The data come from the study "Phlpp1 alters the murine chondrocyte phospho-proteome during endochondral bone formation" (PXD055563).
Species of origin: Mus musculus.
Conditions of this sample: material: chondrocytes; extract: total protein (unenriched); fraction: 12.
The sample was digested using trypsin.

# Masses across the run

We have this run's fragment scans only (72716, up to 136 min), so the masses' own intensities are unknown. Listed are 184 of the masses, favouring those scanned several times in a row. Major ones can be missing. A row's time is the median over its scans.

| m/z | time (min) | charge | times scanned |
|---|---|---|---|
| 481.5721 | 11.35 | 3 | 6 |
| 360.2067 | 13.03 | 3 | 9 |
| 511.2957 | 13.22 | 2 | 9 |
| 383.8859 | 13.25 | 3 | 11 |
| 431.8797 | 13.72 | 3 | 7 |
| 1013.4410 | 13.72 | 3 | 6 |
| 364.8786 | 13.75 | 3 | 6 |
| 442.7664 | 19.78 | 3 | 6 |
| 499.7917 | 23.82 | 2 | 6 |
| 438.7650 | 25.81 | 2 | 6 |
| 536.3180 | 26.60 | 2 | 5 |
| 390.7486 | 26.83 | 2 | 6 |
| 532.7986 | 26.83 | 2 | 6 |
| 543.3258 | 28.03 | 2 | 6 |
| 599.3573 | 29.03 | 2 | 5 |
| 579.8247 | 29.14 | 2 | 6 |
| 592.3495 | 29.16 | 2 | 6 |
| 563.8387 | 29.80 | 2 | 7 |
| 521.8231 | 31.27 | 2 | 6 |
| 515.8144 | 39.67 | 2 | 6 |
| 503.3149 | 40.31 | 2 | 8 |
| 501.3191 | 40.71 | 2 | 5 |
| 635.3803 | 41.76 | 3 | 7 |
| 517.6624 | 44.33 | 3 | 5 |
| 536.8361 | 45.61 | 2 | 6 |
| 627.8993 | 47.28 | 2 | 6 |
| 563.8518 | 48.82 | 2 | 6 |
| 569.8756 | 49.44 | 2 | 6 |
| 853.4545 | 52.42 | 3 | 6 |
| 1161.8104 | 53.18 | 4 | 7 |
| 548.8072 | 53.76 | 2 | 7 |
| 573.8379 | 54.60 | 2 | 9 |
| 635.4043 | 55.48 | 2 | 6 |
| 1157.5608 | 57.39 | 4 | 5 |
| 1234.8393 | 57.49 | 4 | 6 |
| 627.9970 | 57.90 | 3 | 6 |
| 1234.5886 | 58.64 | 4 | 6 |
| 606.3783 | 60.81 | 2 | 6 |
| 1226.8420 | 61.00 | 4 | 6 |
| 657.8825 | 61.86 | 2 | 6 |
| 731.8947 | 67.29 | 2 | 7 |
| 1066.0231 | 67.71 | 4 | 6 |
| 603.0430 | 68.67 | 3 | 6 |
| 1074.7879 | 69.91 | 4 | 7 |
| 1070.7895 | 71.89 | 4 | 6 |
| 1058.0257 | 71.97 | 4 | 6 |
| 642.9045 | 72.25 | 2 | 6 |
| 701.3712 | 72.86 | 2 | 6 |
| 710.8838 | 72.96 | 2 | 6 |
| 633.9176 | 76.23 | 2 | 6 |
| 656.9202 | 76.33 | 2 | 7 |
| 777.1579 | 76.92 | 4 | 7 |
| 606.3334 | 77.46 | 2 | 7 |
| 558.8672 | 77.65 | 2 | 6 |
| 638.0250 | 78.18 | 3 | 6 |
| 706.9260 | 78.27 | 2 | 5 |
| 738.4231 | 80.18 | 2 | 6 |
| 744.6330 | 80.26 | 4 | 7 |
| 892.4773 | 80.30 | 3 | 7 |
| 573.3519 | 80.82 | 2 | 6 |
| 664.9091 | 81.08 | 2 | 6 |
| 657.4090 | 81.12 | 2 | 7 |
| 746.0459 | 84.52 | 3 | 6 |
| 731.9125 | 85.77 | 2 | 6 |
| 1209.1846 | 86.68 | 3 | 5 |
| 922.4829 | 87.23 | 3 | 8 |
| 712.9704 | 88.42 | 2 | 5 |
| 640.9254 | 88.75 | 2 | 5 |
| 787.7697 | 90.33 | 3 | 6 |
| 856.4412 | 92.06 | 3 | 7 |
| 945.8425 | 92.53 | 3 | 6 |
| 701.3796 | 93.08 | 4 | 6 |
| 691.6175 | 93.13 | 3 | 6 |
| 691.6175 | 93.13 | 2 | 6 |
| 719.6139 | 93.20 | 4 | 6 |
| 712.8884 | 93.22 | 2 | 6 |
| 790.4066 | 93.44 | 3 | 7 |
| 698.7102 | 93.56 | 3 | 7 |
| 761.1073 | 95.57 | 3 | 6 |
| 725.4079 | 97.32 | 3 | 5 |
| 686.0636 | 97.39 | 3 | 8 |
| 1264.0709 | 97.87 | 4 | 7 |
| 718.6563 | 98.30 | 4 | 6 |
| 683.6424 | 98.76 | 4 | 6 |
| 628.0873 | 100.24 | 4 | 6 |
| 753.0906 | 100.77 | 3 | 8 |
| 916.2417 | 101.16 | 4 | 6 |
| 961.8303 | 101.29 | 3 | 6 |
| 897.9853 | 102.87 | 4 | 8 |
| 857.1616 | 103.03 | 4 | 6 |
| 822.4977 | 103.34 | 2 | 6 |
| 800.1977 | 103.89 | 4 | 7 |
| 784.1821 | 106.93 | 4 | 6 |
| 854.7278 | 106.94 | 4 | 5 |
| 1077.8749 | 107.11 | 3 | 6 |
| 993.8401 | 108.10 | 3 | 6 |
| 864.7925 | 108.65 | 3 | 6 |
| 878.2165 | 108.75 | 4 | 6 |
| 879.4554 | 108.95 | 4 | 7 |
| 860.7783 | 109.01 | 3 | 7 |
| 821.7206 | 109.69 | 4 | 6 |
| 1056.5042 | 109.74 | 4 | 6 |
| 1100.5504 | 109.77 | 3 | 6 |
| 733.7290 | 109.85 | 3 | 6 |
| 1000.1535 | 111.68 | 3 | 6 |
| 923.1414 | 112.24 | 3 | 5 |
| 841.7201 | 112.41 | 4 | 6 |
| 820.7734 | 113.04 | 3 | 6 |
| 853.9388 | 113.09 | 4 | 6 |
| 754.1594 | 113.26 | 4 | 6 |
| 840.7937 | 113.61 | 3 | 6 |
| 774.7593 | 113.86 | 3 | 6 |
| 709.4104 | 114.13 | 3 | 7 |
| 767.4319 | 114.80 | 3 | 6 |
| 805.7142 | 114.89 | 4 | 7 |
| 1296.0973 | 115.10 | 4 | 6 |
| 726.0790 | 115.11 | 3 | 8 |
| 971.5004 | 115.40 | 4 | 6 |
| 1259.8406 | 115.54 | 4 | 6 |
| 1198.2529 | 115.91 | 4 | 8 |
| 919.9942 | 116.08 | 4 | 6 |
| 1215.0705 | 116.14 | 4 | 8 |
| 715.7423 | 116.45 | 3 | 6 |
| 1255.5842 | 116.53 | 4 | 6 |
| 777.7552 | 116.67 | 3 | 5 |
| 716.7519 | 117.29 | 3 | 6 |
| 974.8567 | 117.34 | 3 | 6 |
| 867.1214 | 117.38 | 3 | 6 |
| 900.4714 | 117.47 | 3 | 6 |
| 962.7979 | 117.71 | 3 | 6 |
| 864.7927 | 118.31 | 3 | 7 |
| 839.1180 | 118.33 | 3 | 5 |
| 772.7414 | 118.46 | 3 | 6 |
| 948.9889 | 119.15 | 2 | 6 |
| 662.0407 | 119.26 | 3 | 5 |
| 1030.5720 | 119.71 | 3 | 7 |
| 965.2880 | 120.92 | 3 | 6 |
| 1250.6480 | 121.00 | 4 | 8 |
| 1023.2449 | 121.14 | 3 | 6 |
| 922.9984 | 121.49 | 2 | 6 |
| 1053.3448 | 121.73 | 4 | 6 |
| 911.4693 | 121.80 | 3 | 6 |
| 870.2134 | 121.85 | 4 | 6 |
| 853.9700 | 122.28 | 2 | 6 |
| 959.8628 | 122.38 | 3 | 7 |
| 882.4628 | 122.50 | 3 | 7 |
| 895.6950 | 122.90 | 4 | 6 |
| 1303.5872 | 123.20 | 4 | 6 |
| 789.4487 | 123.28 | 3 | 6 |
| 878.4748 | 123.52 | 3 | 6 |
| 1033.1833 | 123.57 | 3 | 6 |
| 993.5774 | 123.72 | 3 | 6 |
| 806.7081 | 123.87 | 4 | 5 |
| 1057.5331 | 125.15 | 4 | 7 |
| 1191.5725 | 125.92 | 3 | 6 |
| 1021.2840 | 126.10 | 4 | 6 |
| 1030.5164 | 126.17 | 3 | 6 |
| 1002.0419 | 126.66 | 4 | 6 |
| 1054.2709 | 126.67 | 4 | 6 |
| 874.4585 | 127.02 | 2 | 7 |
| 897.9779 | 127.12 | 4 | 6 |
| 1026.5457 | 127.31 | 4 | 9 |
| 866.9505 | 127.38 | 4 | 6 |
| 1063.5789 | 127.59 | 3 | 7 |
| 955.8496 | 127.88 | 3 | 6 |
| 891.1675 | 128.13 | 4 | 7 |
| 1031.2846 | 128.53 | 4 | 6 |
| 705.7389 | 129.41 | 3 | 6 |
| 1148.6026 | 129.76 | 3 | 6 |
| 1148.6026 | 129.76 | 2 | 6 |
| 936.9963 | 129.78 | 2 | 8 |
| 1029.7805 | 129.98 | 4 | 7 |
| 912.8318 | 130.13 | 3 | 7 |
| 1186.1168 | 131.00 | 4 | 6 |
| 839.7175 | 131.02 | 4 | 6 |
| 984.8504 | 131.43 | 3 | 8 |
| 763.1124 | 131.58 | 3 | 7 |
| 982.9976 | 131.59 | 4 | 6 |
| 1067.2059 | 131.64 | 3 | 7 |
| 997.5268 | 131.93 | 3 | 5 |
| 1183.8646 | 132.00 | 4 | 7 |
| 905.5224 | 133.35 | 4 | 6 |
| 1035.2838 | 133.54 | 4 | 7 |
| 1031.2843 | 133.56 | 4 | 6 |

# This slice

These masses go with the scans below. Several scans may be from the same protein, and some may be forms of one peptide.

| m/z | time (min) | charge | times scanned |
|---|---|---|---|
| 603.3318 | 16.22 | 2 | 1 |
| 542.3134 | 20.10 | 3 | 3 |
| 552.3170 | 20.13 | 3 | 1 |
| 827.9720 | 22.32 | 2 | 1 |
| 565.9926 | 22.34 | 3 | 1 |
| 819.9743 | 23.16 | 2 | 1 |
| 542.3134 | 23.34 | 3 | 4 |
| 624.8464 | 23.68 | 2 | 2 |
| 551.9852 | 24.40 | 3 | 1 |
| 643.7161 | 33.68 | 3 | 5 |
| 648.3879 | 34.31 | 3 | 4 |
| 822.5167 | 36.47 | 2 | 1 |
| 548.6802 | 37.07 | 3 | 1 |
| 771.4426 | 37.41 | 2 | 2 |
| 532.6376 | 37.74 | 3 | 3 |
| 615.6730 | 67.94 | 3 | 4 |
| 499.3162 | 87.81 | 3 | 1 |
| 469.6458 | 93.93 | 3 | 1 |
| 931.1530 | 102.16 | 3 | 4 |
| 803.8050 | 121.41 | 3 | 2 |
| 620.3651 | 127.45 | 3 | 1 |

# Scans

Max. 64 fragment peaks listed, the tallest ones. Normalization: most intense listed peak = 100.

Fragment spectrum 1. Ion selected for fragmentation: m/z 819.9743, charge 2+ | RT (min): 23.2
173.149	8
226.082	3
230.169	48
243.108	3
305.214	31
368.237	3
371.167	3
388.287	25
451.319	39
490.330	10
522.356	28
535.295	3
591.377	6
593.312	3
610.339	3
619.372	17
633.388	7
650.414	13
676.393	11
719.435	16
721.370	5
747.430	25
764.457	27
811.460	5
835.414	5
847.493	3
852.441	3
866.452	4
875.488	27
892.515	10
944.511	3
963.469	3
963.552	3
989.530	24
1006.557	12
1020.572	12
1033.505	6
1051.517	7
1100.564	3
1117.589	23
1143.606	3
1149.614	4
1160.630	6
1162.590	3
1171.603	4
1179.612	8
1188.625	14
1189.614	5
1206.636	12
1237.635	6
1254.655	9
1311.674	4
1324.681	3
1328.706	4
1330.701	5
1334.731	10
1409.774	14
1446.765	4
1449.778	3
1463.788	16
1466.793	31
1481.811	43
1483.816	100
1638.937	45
Fragment annotation: 451.319 = y1 +K(tmtpro), 522.356 = y2 +A, 650.414 = y3 +Q, 764.457 = y4 +N, 892.515 = y5 +Q, 963.552 = y6 +A, 1020.572 = y7 +G, 1149.614 = y8 +E, 1206.636 = y9 +G, 490.330 = b2 +K(tmtpro)G, 619.372 = b3 +E, 676.393 = b4 +G, 747.430 = b5 +A, 875.488 = b6 +Q, 989.530 = b7 +N, 1117.589 = b8 +Q, 1188.625 = b9 +A, 633.388 = y3-NH3, 1189.614 = y9-NH3, 1100.564 = b8-NH3, 1171.603 = b9-NH3, 591.377 = a3, 719.435 = a5, 847.493 = a6, 1160.630 = a9, 811.460 = p-NH3(2+), 1638.937 = p, 371.167 = internal QNQ, 305.214 = tag ion
Ranking:
1. K(tmtpro)GEGAQNQAK(tmtpro) (likely)
2. (tmtpro)-KGEGAQNQAK(tmtpro) (long shot)
From: Ribosome-binding protein 1 (Rrbp1, Q99PL5)

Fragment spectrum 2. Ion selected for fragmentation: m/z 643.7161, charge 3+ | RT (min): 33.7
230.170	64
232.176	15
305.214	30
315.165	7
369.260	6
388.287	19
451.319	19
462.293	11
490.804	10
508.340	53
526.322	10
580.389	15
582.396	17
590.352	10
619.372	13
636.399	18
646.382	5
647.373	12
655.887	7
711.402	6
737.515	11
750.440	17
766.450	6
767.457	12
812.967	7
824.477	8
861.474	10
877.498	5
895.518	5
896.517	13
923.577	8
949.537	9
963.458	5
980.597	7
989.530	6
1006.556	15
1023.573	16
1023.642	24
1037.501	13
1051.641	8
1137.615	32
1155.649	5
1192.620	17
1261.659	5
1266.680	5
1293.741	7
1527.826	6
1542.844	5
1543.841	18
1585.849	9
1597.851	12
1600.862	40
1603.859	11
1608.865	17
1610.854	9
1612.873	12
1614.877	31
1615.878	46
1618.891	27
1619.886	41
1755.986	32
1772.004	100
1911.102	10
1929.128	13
Fragment annotation: 451.319 = y1 +K(tmtpro), 508.340 = y2 +G, 636.399 = y3 +Q, 750.440 = y4 +N, 949.537 = y6 +AQ, 1006.556 = y7 +G, 1192.620 = y9 +GE, 737.515 = b1 +(tmtpro)-K(tmtpro), 369.260 = b1(2+), 923.577 = b3 +GE, 462.293 = b3(2+), 980.597 = b4 +G, 490.804 = b4(2+), 1051.641 = b5 +A, 526.322 = b5(2+), 590.352 = b6(2+) +Q, 1293.741 = b7 +N, 647.373 = b7(2+), 711.402 = b8(2+) +Q, 619.372 = y3-NH3, 861.474 = y5-NH3, 989.530 = y7-NH3, 1023.642 = a5, 1929.128 = p, 305.214 = tag ion
Ranking:
1. (tmtpro)-K(tmtpro)GEGAQNQGK(tmtpro) (near certain)
From: Ribosome-binding protein 1 (Rrbp1, Q99PL5)

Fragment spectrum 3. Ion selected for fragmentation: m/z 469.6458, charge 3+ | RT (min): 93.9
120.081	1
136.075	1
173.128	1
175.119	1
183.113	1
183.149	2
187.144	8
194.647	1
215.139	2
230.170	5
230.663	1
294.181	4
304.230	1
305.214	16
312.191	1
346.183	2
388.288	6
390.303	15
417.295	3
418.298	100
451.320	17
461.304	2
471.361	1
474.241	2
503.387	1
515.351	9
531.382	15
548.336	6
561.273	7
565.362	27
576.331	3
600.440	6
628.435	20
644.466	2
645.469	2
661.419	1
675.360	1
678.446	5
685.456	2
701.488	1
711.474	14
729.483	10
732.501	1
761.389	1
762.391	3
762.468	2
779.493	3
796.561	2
Fragment annotation: 451.320 = y1 +K(tmtpro), 565.362 = y2 +N, 678.446 = y3 +L, 779.493 = y4 +T, 418.298 = b1 +(tmtpro)-L, 515.351 = b2 +P, 628.435 = b3 +I, 729.483 = b4 +T, 548.336 = y2-NH3, 661.419 = y3-NH3, 762.468 = y4-NH3, 711.474 = b4-H2O, 390.303 = a1, 600.440 = a3, 701.488 = a4, 187.144 = internal IT-CO, 215.139 = internal IT, 294.181 = internal PIT-H2O, 312.191 = internal PIT, 305.214 = tag ion
Ranking:
1. (tmtpro)-LPITLNK(tmtpro) (likely)
2. (tmtpro)-IPLTINK(tmtpro) (long shot)
From: AP-2 complex subunit alpha-2 (Ap2a2, P17427) (or a close relative)
Probable second peptide in the scan: (tmtpro)-LLISLSQGNR [z=3] - 175.119 = y1, 346.183 = y3, 474.241 = y4, 531.382 = b2, 561.273 = y5, 644.466 = b3, 761.389 = y7

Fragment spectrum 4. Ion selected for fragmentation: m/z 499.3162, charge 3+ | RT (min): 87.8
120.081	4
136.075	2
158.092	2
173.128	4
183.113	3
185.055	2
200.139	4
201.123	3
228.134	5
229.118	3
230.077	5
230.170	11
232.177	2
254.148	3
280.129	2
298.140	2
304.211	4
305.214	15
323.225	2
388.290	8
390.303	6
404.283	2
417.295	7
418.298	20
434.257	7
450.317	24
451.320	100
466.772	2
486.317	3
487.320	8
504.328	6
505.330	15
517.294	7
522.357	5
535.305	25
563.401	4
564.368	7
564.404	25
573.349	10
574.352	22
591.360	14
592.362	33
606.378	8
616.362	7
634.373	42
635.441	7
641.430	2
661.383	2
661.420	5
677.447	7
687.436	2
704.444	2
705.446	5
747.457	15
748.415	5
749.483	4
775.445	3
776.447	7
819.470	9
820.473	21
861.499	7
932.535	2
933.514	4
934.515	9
Fragment annotation: 451.320 = y1 +K(tmtpro), 564.404 = y2 +L, 635.441 = y3 +A, 749.483 = y4 +N, 434.257 = b1 +(tmtpro)-E, 535.305 = b2 +T, 634.373 = b3 +V, 747.457 = b4 +I, 861.499 = b5 +N, 932.535 = b6 +A, 517.294 = b2-H2O, 616.362 = b3-H2O, 606.378 = a3, 173.128 = internal TV-CO, 183.113 = internal TV-H2O, 200.139 = internal IN-CO, 201.123 = internal TV, 228.134 = internal IN, 305.214 = tag ion
Ranking:
1. (tmtpro)-ETVINALK(tmtpro) (very likely)
2. (tmtpro)-ETVLNALK(tmtpro) (long shot)
From: AP-2 complex subunit alpha-2 (Ap2a2, P17427) (or a close relative)

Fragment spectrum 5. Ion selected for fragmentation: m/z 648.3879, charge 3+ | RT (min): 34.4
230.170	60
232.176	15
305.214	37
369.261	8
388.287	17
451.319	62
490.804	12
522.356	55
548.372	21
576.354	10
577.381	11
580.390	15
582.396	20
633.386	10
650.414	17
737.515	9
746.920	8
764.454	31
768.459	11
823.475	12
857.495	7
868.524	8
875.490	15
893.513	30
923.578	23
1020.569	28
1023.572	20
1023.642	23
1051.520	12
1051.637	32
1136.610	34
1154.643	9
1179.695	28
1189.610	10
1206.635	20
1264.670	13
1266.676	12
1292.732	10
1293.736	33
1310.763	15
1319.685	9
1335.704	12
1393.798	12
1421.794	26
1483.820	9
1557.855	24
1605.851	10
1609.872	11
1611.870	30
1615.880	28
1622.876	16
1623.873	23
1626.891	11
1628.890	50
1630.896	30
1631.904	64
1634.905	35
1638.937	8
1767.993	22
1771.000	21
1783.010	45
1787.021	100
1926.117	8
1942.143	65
Fragment annotation: 451.319 = y1 +K(tmtpro), 522.356 = y2 +A, 650.414 = y3 +Q, 764.454 = y4 +N, 1020.569 = y7 +GAQ, 1206.635 = y9 +GE, 737.515 = b1 +(tmtpro)-K(tmtpro), 369.261 = b1(2+), 923.578 = b3 +GE, 490.804 = b4(2+) +G, 1051.637 = b5 +A, 1179.695 = b6 +Q, 1293.736 = b7 +N, 1421.794 = b8 +Q, 746.920 = b9(2+) +A, 633.386 = y3-NH3, 875.490 = y5-NH3, 1189.610 = y9-NH3, 1023.642 = a5, 1393.798 = a8, 305.214 = tag ion
Ranking:
1. (tmtpro)-K(tmtpro)GEGAQNQAK(tmtpro) (near certain)
From: Ribosome-binding protein 1 (Rrbp1, Q99PL5)

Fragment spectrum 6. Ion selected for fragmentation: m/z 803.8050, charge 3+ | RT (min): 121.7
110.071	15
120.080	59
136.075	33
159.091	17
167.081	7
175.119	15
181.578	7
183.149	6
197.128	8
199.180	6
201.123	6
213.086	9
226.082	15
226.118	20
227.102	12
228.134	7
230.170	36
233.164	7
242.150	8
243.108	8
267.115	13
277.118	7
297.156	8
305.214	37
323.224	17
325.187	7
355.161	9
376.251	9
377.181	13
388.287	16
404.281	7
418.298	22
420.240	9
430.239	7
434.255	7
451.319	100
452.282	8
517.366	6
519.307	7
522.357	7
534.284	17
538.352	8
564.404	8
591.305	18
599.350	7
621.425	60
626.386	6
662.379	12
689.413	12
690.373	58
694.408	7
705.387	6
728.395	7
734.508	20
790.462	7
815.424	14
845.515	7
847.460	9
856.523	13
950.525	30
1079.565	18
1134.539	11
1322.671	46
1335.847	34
Fragment annotation: 451.319 = y1 +K(tmtpro), 564.404 = y2 +L, 621.425 = y3 +G, 734.508 = y4 +I, 420.240 = b1 +(tmtpro)-N(deam), 534.284 = b2 +N, 591.305 = b3 +G, 690.373 = b4 +V, 950.525 = b6 +LF, 1079.565 = b7 +E, 662.379 = a4, 120.080 = imm(F), 305.214 = tag ion
Ranking:
1. (tmtpro)-N(deam)NGVLFENQLLQIGLK(tmtpro) (likely)
2. (tmtpro)-NN(deam)GVLFENQLLQIGLK(tmtpro) (long shot)
From: AP-2 complex subunit alpha-2 (Ap2a2, P17427)

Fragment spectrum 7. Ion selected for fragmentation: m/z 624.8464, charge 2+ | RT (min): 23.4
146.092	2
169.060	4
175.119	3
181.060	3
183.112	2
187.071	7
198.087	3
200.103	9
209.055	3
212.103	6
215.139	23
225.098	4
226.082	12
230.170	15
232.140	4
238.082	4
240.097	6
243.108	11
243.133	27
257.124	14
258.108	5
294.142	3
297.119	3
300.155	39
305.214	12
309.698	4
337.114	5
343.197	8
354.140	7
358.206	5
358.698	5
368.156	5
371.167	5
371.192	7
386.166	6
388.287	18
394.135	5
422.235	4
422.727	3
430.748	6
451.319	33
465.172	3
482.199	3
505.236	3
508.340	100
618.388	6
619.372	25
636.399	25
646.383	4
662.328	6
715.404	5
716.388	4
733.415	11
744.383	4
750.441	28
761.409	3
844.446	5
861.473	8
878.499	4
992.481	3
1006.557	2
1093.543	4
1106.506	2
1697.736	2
Fragment annotation: 451.319 = y1 +K(tmtpro), 508.340 = y2 +G, 636.399 = y3 +Q, 750.441 = y4 +N, 878.499 = y5 +Q, 1006.557 = y7 +GA, 243.133 = b2 +IE, 300.155 = b3 +G, 371.192 = b4 +A, 618.388 = y3-H2O, 619.372 = y3-NH3, 733.415 = y4-NH3, 861.473 = y5-NH3, 215.139 = a2, 343.197 = a4, 169.060 = internal EG-H2O, 187.071 = internal EG, 200.103 = internal AQ, 240.097 = internal EGA-H2O, 243.108 = internal QN, 257.124 = internal GAQ, 258.108 = internal EGA, 371.167 = internal QNQ, 386.166 = internal EGAQ, 305.214 = tag ion
Ranking:
1. IEGAQNQGK(tmtpro) (near certain)
From: Ribosome-binding protein 1 (Rrbp1, Q99PL5)

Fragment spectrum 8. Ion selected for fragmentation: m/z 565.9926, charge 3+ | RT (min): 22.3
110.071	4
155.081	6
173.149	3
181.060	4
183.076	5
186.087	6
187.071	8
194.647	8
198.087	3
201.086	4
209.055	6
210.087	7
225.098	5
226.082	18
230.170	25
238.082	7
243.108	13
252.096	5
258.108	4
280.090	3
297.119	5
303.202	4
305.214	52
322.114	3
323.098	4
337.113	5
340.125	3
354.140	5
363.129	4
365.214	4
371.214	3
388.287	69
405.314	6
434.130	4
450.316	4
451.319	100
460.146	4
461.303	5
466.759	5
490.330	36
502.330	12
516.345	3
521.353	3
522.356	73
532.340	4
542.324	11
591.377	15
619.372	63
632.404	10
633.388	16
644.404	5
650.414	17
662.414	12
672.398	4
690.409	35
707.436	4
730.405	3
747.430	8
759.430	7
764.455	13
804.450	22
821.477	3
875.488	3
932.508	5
Fragment annotation: 451.319 = y1 +K(tmtpro), 522.356 = y2 +A, 650.414 = y3 +Q, 764.455 = y4 +N, 490.330 = b2 +K(tmtpro)G, 619.372 = b3 +E, 690.409 = b4 +A, 804.450 = b5 +N, 932.508 = b6 +Q, 466.759 = b6(2+), 632.404 = y3-H2O, 633.388 = y3-NH3, 747.430 = y4-NH3, 875.488 = y5-NH3, 672.398 = b4-H2O, 405.314 = a1, 591.377 = a3, 662.414 = a4, 183.076 = internal EA-H2O, 186.087 = internal AN, 187.071 = internal GE, 201.086 = internal EA, 243.108 = internal NQ, 258.108 = internal GEA, 305.214 = tag ion
Ranking:
1. K(tmtpro)GEANQNQAK(tmtpro) (near certain)
From: Ribosome-binding protein 1 (Rrbp1, Q99PL5)

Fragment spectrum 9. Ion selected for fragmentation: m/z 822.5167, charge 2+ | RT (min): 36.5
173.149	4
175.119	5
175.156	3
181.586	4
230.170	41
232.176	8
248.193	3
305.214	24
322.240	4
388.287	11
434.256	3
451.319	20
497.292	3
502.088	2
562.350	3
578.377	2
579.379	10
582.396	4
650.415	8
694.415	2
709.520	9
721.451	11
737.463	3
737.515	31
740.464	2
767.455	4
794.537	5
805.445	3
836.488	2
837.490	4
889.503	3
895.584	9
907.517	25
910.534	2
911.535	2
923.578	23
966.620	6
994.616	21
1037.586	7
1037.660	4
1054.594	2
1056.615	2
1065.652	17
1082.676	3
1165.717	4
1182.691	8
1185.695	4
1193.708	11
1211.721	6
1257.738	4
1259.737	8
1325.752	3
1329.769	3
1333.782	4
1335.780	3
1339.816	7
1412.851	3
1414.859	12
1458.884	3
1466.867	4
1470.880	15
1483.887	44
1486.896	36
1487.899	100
Fragment annotation: 451.319 = y1 +K(tmtpro), 579.379 = y2 +Q, 650.415 = y3 +A, 721.451 = y4 +A, 907.517 = y6 +GE, 737.515 = b1 +(tmtpro)-K(tmtpro), 794.537 = b2 +G, 923.578 = b3 +E, 994.616 = b4 +A, 1065.652 = b5 +A, 1193.708 = b6 +Q, 562.350 = y2-NH3, 889.503 = y6-H2O, 709.520 = a1, 895.584 = a3, 966.620 = a4, 1037.660 = a5, 1165.717 = a6, 305.214 = tag ion
Ranking:
1. (tmtpro)-K(tmtpro)GEAAQK(tmtpro) (near certain)
From: Ribosome-binding protein 1 (Rrbp1, Q99PL5)

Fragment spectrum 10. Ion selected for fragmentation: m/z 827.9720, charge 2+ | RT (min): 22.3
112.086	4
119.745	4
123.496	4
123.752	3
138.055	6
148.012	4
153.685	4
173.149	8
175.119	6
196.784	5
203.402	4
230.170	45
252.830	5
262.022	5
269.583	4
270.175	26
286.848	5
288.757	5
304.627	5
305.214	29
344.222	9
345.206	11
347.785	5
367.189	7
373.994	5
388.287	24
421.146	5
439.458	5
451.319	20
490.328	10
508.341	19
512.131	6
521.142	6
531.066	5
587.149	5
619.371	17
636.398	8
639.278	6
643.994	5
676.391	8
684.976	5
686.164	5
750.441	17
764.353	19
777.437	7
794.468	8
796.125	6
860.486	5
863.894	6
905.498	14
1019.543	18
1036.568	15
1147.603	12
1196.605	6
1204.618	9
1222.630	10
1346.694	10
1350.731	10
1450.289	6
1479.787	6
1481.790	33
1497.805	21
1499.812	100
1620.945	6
Fragment annotation: 451.319 = y1 +K(tmtpro), 508.341 = y2 +G, 636.398 = y3 +Q, 750.441 = y4 +N, 1036.568 = y7 +GTQ, 1222.630 = y9 +GE, 490.328 = b2 +K(tmtpro)G, 619.371 = b3 +E, 676.391 = b4 +G, 777.437 = b5 +T, 905.498 = b6 +Q, 1019.543 = b7 +N, 1147.603 = b8 +Q, 1204.618 = b9 +G, 305.214 = tag ion
Ranking:
1. K(tmtpro)GEGTQNQGK(tmtpro) (near certain)
From: Ribosome-binding protein 1 (Rrbp1, Q99PL5)

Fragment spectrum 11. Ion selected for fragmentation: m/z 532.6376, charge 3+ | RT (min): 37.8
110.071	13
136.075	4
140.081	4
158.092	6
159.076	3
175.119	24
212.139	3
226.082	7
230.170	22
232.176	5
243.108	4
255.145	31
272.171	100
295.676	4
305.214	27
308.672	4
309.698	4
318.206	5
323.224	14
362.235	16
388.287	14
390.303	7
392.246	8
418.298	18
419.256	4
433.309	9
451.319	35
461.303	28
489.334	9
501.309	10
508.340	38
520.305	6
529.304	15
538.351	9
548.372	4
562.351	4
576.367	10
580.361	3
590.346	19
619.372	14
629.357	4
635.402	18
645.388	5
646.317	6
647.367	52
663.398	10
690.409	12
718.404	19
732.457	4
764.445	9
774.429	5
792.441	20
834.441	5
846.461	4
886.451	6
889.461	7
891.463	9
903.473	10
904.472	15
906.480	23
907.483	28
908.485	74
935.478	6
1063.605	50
Fragment annotation: 451.319 = y1 +K(tmtpro), 508.340 = y2 +G, 362.235 = b1 +(tmtpro)-G, 461.303 = b2 +V, 590.346 = b3 +E, 647.367 = b4 +G, 718.404 = b5 +A, 846.461 = b6 +Q, 619.372 = y3-NH3, 629.357 = b4-H2O, 433.309 = a2, 562.351 = a3, 690.409 = a5, 305.214 = tag ion
Ranking:
1. (tmtpro)-GVEGAQNQGK(tmtpro) (near certain)
From: Ribosome-binding protein 1 (Rrbp1, Q99PL5)

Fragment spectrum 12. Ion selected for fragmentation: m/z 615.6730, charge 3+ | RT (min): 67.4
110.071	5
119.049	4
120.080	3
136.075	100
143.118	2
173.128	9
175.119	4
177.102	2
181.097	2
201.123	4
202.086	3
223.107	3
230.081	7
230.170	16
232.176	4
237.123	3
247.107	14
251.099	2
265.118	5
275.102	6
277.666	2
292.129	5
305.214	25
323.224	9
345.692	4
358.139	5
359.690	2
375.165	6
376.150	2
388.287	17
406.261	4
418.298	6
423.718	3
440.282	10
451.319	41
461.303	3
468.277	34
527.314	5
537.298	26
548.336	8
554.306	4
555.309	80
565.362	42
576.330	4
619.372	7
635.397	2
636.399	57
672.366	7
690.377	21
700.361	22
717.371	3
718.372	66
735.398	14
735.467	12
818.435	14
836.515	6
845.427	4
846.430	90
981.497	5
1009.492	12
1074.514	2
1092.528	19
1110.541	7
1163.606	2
Fragment annotation: 451.319 = y1 +K(tmtpro), 565.362 = y2 +N, 636.399 = y3 +A, 735.467 = y4 +V, 836.515 = y5 +T, 468.277 = b1 +(tmtpro)-Y, 555.309 = b2 +S, 718.372 = b3 +Y, 846.430 = b4 +Q, 1009.492 = b5 +Y, 1110.541 = b6 +T, 548.336 = y2-NH3, 619.372 = y3-NH3, 537.298 = b2-H2O, 700.361 = b3-H2O, 1092.528 = b6-H2O, 440.282 = a1, 527.314 = a2, 690.377 = a3, 818.435 = a4, 981.497 = a5, 173.128 = internal TV-CO, 201.123 = internal TV, 237.123 = internal YT-CO, 247.107 = internal YT-H2O, 265.118 = internal YT, 292.129 = internal YQ, 136.075 = imm(Y), 305.214 = tag ion
Ranking:
1. (tmtpro)-YSYQYTVANK(tmtpro) (near certain)
From: Endoplasmic reticulum-Golgi intermediate compartment protein 1 (Ergic1, Q9DC16)

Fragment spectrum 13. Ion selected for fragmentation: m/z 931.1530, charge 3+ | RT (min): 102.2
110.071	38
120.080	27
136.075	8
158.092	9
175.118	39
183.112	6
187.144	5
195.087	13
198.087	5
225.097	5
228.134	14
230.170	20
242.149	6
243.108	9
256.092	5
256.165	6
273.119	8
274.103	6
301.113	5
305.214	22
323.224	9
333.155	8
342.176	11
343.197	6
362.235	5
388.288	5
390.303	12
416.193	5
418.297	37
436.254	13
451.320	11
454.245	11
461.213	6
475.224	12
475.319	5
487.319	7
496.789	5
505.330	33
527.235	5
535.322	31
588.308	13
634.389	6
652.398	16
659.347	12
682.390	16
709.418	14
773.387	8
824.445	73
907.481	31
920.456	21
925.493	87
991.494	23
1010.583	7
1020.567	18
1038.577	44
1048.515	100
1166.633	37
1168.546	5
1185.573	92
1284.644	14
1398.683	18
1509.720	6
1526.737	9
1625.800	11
Fragment annotation: 175.118 = y1 +R, 475.224 = y5, 588.308 = y6 +L, 659.347 = y7 +A, 773.387 = y8 +N, 920.456 = y9 +F, 991.494 = y10 +A, 1048.515 = y11 +G, 1185.573 = y12 +H, 1284.644 = y13 +V, 1398.683 = y14 +N, 1526.737 = y15 +Q, 1625.800 = y16 +V, 418.297 = b1 +(tmtpro)-L, 505.330 = b2 +S, 652.398 = b3 +F, 709.418 = b4 +G, 824.445 = b5 +D, 925.493 = b6 +T, 1038.577 = b7 +L, 1166.633 = b8 +Q, 158.092 = y1-NH3, 273.119 = y2-NH3, 1168.546 = y12-NH3, 1509.720 = y15-NH3, 487.319 = b2-H2O, 634.389 = b3-H2O, 907.481 = b6-H2O, 1020.567 = b7-H2O, 390.303 = a1, 1010.583 = a7, 195.087 = internal HG, 228.134 = internal QV, 242.149 = internal LQ, 243.108 = internal QN, 256.092 = internal GDT-H2O, 274.103 = internal GDT, 301.113 = internal GGAD, 333.155 = internal AFN, 342.176 = internal VQN, 343.197 = internal TLQ, 110.071 = imm(H), 120.080 = imm(F), 305.214 = tag ion
Ranking:
1. (tmtpro)-LSFGDTLQVQNVHGAFNALGGADR (near certain)
From: Endoplasmic reticulum-Golgi intermediate compartment protein 1 (Ergic1, Q9DC16)

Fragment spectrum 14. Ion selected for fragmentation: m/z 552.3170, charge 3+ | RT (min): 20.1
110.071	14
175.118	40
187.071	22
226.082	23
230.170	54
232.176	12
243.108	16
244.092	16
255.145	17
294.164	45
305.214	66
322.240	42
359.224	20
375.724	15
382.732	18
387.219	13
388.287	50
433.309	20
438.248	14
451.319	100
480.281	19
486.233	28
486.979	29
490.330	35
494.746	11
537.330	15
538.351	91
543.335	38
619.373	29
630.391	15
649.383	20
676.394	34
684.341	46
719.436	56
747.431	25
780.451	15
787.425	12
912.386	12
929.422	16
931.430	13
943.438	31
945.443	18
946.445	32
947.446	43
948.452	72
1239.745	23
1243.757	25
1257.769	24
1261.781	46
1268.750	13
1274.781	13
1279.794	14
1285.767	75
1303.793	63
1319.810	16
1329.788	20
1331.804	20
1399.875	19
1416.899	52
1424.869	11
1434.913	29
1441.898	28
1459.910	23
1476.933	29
Fragment annotation: 451.319 = y1 +K(tmtpro), 538.351 = y2 +S, 780.451 = y4 +NQ, 490.330 = b2 +K(tmtpro)G, 619.373 = b3 +E, 676.394 = b4 +G, 747.431 = b5 +A, 438.248 = b6(2+) +Q, 433.309 = y1-H2O, 649.383 = y3-NH3, 719.436 = a5, 305.214 = tag ion
Ranking:
1. K(tmtpro)GEGAQNQSK(tmtpro) (very likely)
From: Ribosome-binding protein 1 (Rrbp1, Q99PL5)

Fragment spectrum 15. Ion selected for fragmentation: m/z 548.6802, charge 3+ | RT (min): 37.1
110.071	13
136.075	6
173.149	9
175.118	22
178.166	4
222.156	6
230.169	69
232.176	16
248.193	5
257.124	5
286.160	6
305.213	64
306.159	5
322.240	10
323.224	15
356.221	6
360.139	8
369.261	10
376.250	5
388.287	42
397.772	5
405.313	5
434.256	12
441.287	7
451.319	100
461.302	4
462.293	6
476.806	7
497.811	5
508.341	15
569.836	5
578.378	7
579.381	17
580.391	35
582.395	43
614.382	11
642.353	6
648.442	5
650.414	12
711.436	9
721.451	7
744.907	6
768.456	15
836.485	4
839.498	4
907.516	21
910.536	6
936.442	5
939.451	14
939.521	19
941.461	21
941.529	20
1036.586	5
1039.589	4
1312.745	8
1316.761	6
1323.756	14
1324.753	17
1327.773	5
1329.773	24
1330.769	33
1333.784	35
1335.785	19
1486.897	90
Same neutral mass as scan 9, at another charge. The peaks in common include scan 9's y1, y2, y3, y4 and y6.
Fragment annotation: 451.319 = y1 +K(tmtpro), 579.381 = y2 +Q, 650.414 = y3 +A, 721.451 = y4 +A, 907.516 = y6 +GE, 369.261 = b1(2+) +(tmtpro)-K(tmtpro), 397.772 = b2(2+) +G, 462.293 = b3(2+) +E, 497.811 = b4(2+) +A, 305.213 = tag ion
Ranking:
1. (tmtpro)-K(tmtpro)GEAAQK(tmtpro) (near certain)
From: Ribosome-binding protein 1 (Rrbp1, Q99PL5)

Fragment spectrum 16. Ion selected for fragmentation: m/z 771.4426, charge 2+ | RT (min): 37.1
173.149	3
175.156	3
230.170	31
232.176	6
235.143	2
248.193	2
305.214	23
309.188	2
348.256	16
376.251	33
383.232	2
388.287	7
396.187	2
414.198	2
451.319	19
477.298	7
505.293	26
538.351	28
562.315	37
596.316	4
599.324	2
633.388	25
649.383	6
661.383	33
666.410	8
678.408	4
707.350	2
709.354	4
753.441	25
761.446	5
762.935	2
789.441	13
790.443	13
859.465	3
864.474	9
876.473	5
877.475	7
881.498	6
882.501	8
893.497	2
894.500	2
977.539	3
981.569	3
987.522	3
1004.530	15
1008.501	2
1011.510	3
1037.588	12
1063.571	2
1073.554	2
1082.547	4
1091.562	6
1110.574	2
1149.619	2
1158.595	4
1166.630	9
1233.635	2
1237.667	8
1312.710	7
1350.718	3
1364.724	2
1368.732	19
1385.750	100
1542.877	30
Fragment annotation: 451.319 = y1 +K(tmtpro), 538.351 = y2 +S, 666.410 = y3 +Q, 753.441 = y4 +S, 881.498 = y5 +Q, 1037.588 = y7 +GV, 1166.630 = y8 +E, 376.251 = b1 +(tmtpro)-A, 505.293 = b2 +E, 562.315 = b3 +G, 661.383 = b4 +V, 789.441 = b5 +Q, 876.473 = b6 +S, 1004.530 = b7 +Q, 1091.562 = b8 +S, 649.383 = y3-NH3, 864.474 = y5-NH3, 1073.554 = b8-H2O, 348.256 = a1, 477.298 = a2, 633.388 = a4, 761.446 = a5, 1063.571 = a8, 414.198 = internal EGVQ, 305.214 = tag ion, 790.443 = b5 M+1
Ranking:
1. (tmtpro)-AEGVQSQSK(tmtpro) (near certain)
From: Ribosome-binding protein 1 (Rrbp1, Q99PL5)

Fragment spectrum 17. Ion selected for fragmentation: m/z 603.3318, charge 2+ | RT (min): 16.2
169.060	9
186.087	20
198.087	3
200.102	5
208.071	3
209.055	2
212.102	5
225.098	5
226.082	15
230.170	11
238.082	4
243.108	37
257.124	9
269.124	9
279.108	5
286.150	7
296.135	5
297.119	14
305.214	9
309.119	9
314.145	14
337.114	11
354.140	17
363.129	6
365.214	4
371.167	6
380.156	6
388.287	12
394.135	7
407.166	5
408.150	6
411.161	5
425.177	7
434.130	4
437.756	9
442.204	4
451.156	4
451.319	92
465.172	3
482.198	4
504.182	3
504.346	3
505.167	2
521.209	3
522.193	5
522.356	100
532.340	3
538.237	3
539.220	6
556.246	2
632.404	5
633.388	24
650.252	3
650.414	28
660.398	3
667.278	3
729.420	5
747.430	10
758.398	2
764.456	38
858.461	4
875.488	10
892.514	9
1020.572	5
Fragment annotation: 451.319 = y1 +K(tmtpro), 522.356 = y2 +A, 650.414 = y3 +Q, 764.456 = y4 +N, 892.514 = y5 +Q, 1020.572 = y7 +GA, 186.087 = b2 +GQ, 243.108 = b3 +G, 314.145 = b4 +A, 442.204 = b5 +Q, 556.246 = b6 +N, 504.346 = y2-H2O, 632.404 = y3-H2O, 633.388 = y3-NH3, 747.430 = y4-NH3, 875.488 = y5-NH3, 169.060 = b2-NH3, 225.098 = b3-H2O, 226.082 = b3-NH3, 296.135 = b4-H2O, 297.119 = b4-NH3, 425.177 = b5-NH3, 538.237 = b6-H2O, 539.220 = b6-NH3, 667.278 = b7-NH3, 286.150 = a4, 200.102 = internal AQ, 257.124 = internal QGA, 371.167 = internal QNQ, 305.214 = tag ion
Ranking:
1. GQGAQNQAK(tmtpro) (near certain)
From: Ribosome-binding protein 1 (Rrbp1, Q99PL5)

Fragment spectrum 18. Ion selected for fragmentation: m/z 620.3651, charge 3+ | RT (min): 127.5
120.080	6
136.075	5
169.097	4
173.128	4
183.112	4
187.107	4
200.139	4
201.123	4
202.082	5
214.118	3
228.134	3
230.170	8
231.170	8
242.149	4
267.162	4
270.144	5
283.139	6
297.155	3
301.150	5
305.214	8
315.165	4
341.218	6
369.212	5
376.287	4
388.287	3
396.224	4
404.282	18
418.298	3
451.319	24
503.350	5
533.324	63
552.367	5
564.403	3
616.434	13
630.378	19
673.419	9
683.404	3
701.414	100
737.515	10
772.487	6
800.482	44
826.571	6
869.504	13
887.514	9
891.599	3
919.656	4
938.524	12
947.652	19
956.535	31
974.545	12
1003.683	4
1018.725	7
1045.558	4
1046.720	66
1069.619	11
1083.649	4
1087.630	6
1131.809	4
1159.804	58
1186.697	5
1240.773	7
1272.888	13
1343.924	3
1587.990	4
Fragment annotation: 231.170 = y2 +VL, 404.282 = b1 +(tmtpro)-V, 533.324 = b2 +E, 630.378 = b3 +P, 701.414 = b4 +A, 800.482 = b5 +V, 887.514 = b6 +S, 974.545 = b7 +S, 1087.630 = b8 +I, 1186.697 = b9 +V, 341.218 = y3-H2O, 683.404 = b4-H2O, 869.504 = b6-H2O, 956.535 = b7-H2O, 1069.619 = b8-H2O, 376.287 = a1, 673.419 = a4, 772.487 = a5, 169.097 = internal PA, 173.128 = internal SI-CO, 183.112 = internal SI-H2O, 187.107 = internal VS, 200.139 = internal QV-CO, 201.123 = internal SI, 202.082 = internal NS, 214.118 = internal VN, 228.134 = internal QV, 242.149 = internal IQ, 283.139 = internal VNS-H2O, 297.155 = internal NSI-H2O, 301.150 = internal VNS, 315.165 = internal NSI, 305.214 = tag ion
Ranking:
1. (tmtpro)-VEPAVSSIVNSIQVL (near certain)
From: Ribosome-binding protein 1 (Rrbp1, Q99PL5)

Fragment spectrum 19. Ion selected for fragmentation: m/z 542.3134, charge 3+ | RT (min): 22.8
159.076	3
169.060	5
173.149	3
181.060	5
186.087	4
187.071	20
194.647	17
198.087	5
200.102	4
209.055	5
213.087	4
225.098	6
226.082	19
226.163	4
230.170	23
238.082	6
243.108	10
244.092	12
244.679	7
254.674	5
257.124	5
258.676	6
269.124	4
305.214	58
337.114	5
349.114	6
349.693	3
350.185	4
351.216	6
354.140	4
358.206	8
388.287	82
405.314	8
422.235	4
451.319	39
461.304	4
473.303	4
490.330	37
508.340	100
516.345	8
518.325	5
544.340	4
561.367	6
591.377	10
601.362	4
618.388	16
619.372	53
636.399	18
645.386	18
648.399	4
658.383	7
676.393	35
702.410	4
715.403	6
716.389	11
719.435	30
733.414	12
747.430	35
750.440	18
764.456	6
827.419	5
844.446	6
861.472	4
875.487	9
Against scan 2, the neutral mass is about 304.21 Da lighter. The peaks in common include that scan's y1, y2, y3 and y4. Moved by the same mass: scan 2's b3 to 619.372, b4 to 676.393, b5 to 747.430.
Fragment annotation: 451.319 = y1 +K(tmtpro), 226.163 = y1(2+), 508.340 = y2 +G, 254.674 = y2(2+), 636.399 = y3 +Q, 750.440 = y4 +N, 490.330 = b2 +K(tmtpro)G, 619.372 = b3 +E, 676.393 = b4 +G, 747.430 = b5 +A, 875.487 = b6 +Q, 618.388 = y3-H2O, 733.414 = y4-NH3, 861.472 = y5-NH3, 473.303 = b2-NH3, 601.362 = b3-H2O, 658.383 = b4-H2O, 405.314 = a1, 591.377 = a3, 648.399 = a4, 719.435 = a5, 159.076 = internal GE-CO, 169.060 = internal GE-H2O, 186.087 = internal QG, 187.071 = internal GE, 200.102 = internal AQ, 226.082 = internal GEG-H2O, 243.108 = internal QN, 244.092 = internal GEG, 257.124 = internal GAQ, 305.214 = tag ion
Ranking:
1. K(tmtpro)GEGAQNQGK(tmtpro) (near certain)
From: Ribosome-binding protein 1 (Rrbp1, Q99PL5)

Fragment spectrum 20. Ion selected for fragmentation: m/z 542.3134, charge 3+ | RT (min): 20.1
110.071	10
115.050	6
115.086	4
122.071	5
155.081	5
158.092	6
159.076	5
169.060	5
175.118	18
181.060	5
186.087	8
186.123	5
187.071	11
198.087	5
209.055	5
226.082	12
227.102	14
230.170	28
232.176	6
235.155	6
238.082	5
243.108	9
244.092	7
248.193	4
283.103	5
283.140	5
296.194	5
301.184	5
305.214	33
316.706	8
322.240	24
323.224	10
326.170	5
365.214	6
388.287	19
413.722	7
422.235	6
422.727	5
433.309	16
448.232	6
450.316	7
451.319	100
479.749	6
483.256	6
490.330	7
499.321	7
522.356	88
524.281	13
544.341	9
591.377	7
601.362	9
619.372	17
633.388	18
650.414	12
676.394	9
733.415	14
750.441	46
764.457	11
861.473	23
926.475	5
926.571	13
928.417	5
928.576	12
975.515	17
Fragment annotation: 451.319 = y1 +K(tmtpro), 522.356 = y2 +A, 650.414 = y3 +Q, 764.457 = y4 +N, 490.330 = b2 +K(tmtpro)G, 619.372 = b3 +E, 676.394 = b4 +G, 733.415 = b5 +G, 861.473 = b6 +Q, 975.515 = b7 +N, 433.309 = y1-H2O, 633.388 = y3-NH3, 601.362 = b3-H2O, 301.184 = b3-H2O(2+), 422.235 = b6-H2O(2+), 422.727 = b6-NH3(2+), 479.749 = b7-NH3(2+), 591.377 = a3, 115.050 = internal GG, 158.092 = internal GQ-CO, 159.076 = internal GE-CO, 169.060 = internal GE-H2O, 186.087 = internal GQ, 187.071 = internal GE, 226.082 = internal GEG-H2O, 243.108 = internal QN, 244.092 = internal GEG, 305.214 = tag ion
Ranking:
1. K(tmtpro)GEGGQNQAK(tmtpro) (very likely)
From: Ribosome-binding protein 1 (Rrbp1, Q99PL5)

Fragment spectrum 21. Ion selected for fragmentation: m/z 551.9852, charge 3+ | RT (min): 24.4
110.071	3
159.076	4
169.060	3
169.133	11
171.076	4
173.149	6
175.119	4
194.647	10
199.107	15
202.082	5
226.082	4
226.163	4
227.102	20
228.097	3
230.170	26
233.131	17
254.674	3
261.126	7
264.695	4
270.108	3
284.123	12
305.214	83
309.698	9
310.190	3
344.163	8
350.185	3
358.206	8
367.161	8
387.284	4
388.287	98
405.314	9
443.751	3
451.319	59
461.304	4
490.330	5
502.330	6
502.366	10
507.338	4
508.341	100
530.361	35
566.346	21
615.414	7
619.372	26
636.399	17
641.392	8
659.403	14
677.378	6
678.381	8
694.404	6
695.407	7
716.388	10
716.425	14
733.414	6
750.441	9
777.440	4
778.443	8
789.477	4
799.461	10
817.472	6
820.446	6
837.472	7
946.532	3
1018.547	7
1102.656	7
Fragment annotation: 451.319 = y1 +K(tmtpro), 226.163 = y1(2+), 508.341 = y2 +G, 254.674 = y2(2+), 636.399 = y3 +Q, 750.441 = y4 +N, 837.472 = y5 +S, 530.361 = b2 +K(tmtpro)P, 659.403 = b3 +E, 716.425 = b4 +G, 817.472 = b5 +T, 1018.547 = b7 +SN, 490.330 = y2-H2O, 619.372 = y3-NH3, 310.190 = y3-NH3(2+), 733.414 = y4-NH3, 820.446 = y5-NH3, 641.392 = b3-H2O, 799.461 = b5-H2O, 443.751 = b6-H2O(2+), 405.314 = a1, 502.366 = a2, 789.477 = a5, 159.076 = internal GT, 199.107 = internal PE-CO, 202.082 = internal SN, 227.102 = internal PE, 284.123 = internal PEG, 305.214 = tag ion
Ranking:
1. K(tmtpro)PEGTSNQGK(tmtpro) (near certain)
From: Ribosome-binding protein 1 (Rrbp1, Q99PL5)

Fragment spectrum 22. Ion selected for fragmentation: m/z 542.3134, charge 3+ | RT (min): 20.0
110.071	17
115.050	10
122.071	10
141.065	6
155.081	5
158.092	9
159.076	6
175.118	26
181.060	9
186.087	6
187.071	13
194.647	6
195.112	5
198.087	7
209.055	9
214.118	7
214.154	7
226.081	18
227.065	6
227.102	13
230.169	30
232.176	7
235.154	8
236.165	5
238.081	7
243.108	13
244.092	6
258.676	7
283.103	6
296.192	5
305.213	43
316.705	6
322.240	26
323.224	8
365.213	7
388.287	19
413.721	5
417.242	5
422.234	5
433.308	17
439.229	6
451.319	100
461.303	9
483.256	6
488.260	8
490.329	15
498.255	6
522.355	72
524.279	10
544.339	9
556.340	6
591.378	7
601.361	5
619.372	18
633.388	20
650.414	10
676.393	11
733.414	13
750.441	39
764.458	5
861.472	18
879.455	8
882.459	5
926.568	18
The same precursor as scan 20 and at about the same time. Shared peaks include scan 20's b3, b4, b5, b6, y1, y2, y3 and y4.
Fragment annotation: 451.319 = y1 +K(tmtpro), 522.355 = y2 +A, 650.414 = y3 +Q, 764.458 = y4 +N, 490.329 = b2 +K(tmtpro)G, 619.372 = b3 +E, 676.393 = b4 +G, 733.414 = b5 +G, 861.472 = b6 +Q, 488.260 = b7(2+) +N, 433.308 = y1-H2O, 633.388 = y3-NH3, 601.361 = b3-H2O, 422.234 = b6-H2O(2+), 591.378 = a3, 226.081 = internal GEG-H2O, 243.108 = internal GGQ, 244.092 = internal GEG, 305.213 = tag ion
Ranking:
1. K(tmtpro)GEGGQNQAK(tmtpro) (very likely)
From: Ribosome-binding protein 1 (Rrbp1, Q99PL5)

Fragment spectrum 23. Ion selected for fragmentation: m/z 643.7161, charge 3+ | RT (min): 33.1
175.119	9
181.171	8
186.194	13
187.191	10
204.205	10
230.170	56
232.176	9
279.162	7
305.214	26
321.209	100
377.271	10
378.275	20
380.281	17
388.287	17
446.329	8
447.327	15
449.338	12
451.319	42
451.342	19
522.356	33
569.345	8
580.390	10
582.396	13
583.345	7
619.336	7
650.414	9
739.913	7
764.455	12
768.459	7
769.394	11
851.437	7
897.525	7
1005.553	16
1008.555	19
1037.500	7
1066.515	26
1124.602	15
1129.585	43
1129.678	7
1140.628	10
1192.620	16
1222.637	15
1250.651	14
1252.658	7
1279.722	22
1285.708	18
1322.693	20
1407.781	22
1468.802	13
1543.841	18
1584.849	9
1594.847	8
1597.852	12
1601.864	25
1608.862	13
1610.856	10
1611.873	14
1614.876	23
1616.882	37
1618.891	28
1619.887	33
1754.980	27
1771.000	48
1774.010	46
Against scan 20, the neutral mass is about 304.21 Da heavier. The peaks in common include scan 20's y1, y2, y3 and y4. Moved by the same mass: scan 20's b7 to 1279.722.
Fragment annotation: 451.319 = y1 +K(tmtpro), 522.356 = y2 +A, 650.414 = y3 +Q, 764.455 = y4 +N, 1192.620 = y9, 583.345 = b6(2+), 1279.722 = b7 +N, 1407.781 = b8 +Q, 739.913 = b9(2+) +A, 305.214 = tag ion
Ranking:
1. (tmtpro)-K(tmtpro)GEGGQNQAK(tmtpro) (very likely)
From: Ribosome-binding protein 1 (Rrbp1, Q99PL5)

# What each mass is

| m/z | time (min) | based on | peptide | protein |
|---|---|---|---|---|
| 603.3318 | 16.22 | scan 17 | GQGAQNQAK(tmtpro) | Rrbp1 |
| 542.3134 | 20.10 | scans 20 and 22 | K(tmtpro)GEGGQNQAK(tmtpro) | Rrbp1 |
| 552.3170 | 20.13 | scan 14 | K(tmtpro)GEGAQNQSK(tmtpro) | Rrbp1 |
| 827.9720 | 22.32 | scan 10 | K(tmtpro)GEGTQNQGK(tmtpro) | Rrbp1 |
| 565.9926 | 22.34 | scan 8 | K(tmtpro)GEANQNQAK(tmtpro) | Rrbp1 |
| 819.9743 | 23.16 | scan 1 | K(tmtpro)GEGAQNQAK(tmtpro) (site uncertain) | Rrbp1 |
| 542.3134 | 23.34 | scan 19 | K(tmtpro)GEGAQNQGK(tmtpro) | Rrbp1 |
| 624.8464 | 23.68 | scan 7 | IEGAQNQGK(tmtpro) | Rrbp1 |
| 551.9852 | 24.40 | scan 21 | K(tmtpro)PEGTSNQGK(tmtpro) | Rrbp1 |
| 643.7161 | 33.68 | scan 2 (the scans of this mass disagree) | (tmtpro)-K(tmtpro)GEGAQNQGK(tmtpro) | Rrbp1 |
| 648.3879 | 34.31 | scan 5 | (tmtpro)-K(tmtpro)GEGAQNQAK(tmtpro) | Rrbp1 |
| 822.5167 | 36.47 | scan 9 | (tmtpro)-K(tmtpro)GEAAQK(tmtpro) | Rrbp1 |
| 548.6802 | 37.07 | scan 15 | (tmtpro)-K(tmtpro)GEAAQK(tmtpro) | Rrbp1 |
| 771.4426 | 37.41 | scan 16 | (tmtpro)-AEGVQSQSK(tmtpro) | Rrbp1 |
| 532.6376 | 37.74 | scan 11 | (tmtpro)-GVEGAQNQGK(tmtpro) | Rrbp1 |
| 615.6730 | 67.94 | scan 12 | (tmtpro)-YSYQYTVANK(tmtpro) | Ergic1 |
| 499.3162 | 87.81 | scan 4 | (tmtpro)-ETVINALK(tmtpro) | Ap2a2 (or a close relative) |
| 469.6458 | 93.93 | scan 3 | (tmtpro)-LPITLNK(tmtpro) (I or L uncertain) | Ap2a2 (or a close relative) |
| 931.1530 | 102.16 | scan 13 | (tmtpro)-LSFGDTLQVQNVHGAFNALGGADR | Ergic1 |
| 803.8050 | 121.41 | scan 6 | (tmtpro)-N(deam)NGVLFENQLLQIGLK(tmtpro) (site uncertain) | Ap2a2 |
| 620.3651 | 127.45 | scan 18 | (tmtpro)-VEPAVSSIVNSIQVL | Rrbp1 |

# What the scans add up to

- Scans 1, 2, 5, 7, 8, 9, 10, 11, 14, 15, 16, 17, 18, 19, 20, 21, 22 and 23: 13 peptides of Ribosome-binding protein 1 (Rrbp1, Q99PL5). These scans cover residues 149-163, 201-229, 260-269, 320-329, 381-400, 421-427, 432-450 and 703-721 of its 1605 residues.
- Scans 3, 4 and 6: 3 peptides of AP-2 complex subunit alpha-2 (Ap2a2, P17427). These scans cover residues 370-377, 712-727 and 818-824 of its 938 residues. 2 of the peptides could also come from a close relative.
- Scans 12 and 13: 2 peptides of Endoplasmic reticulum-Golgi intermediate compartment protein 1 (Ergic1, Q9DC16). These scans cover residues 153-176 and 205-214 of its 290 residues.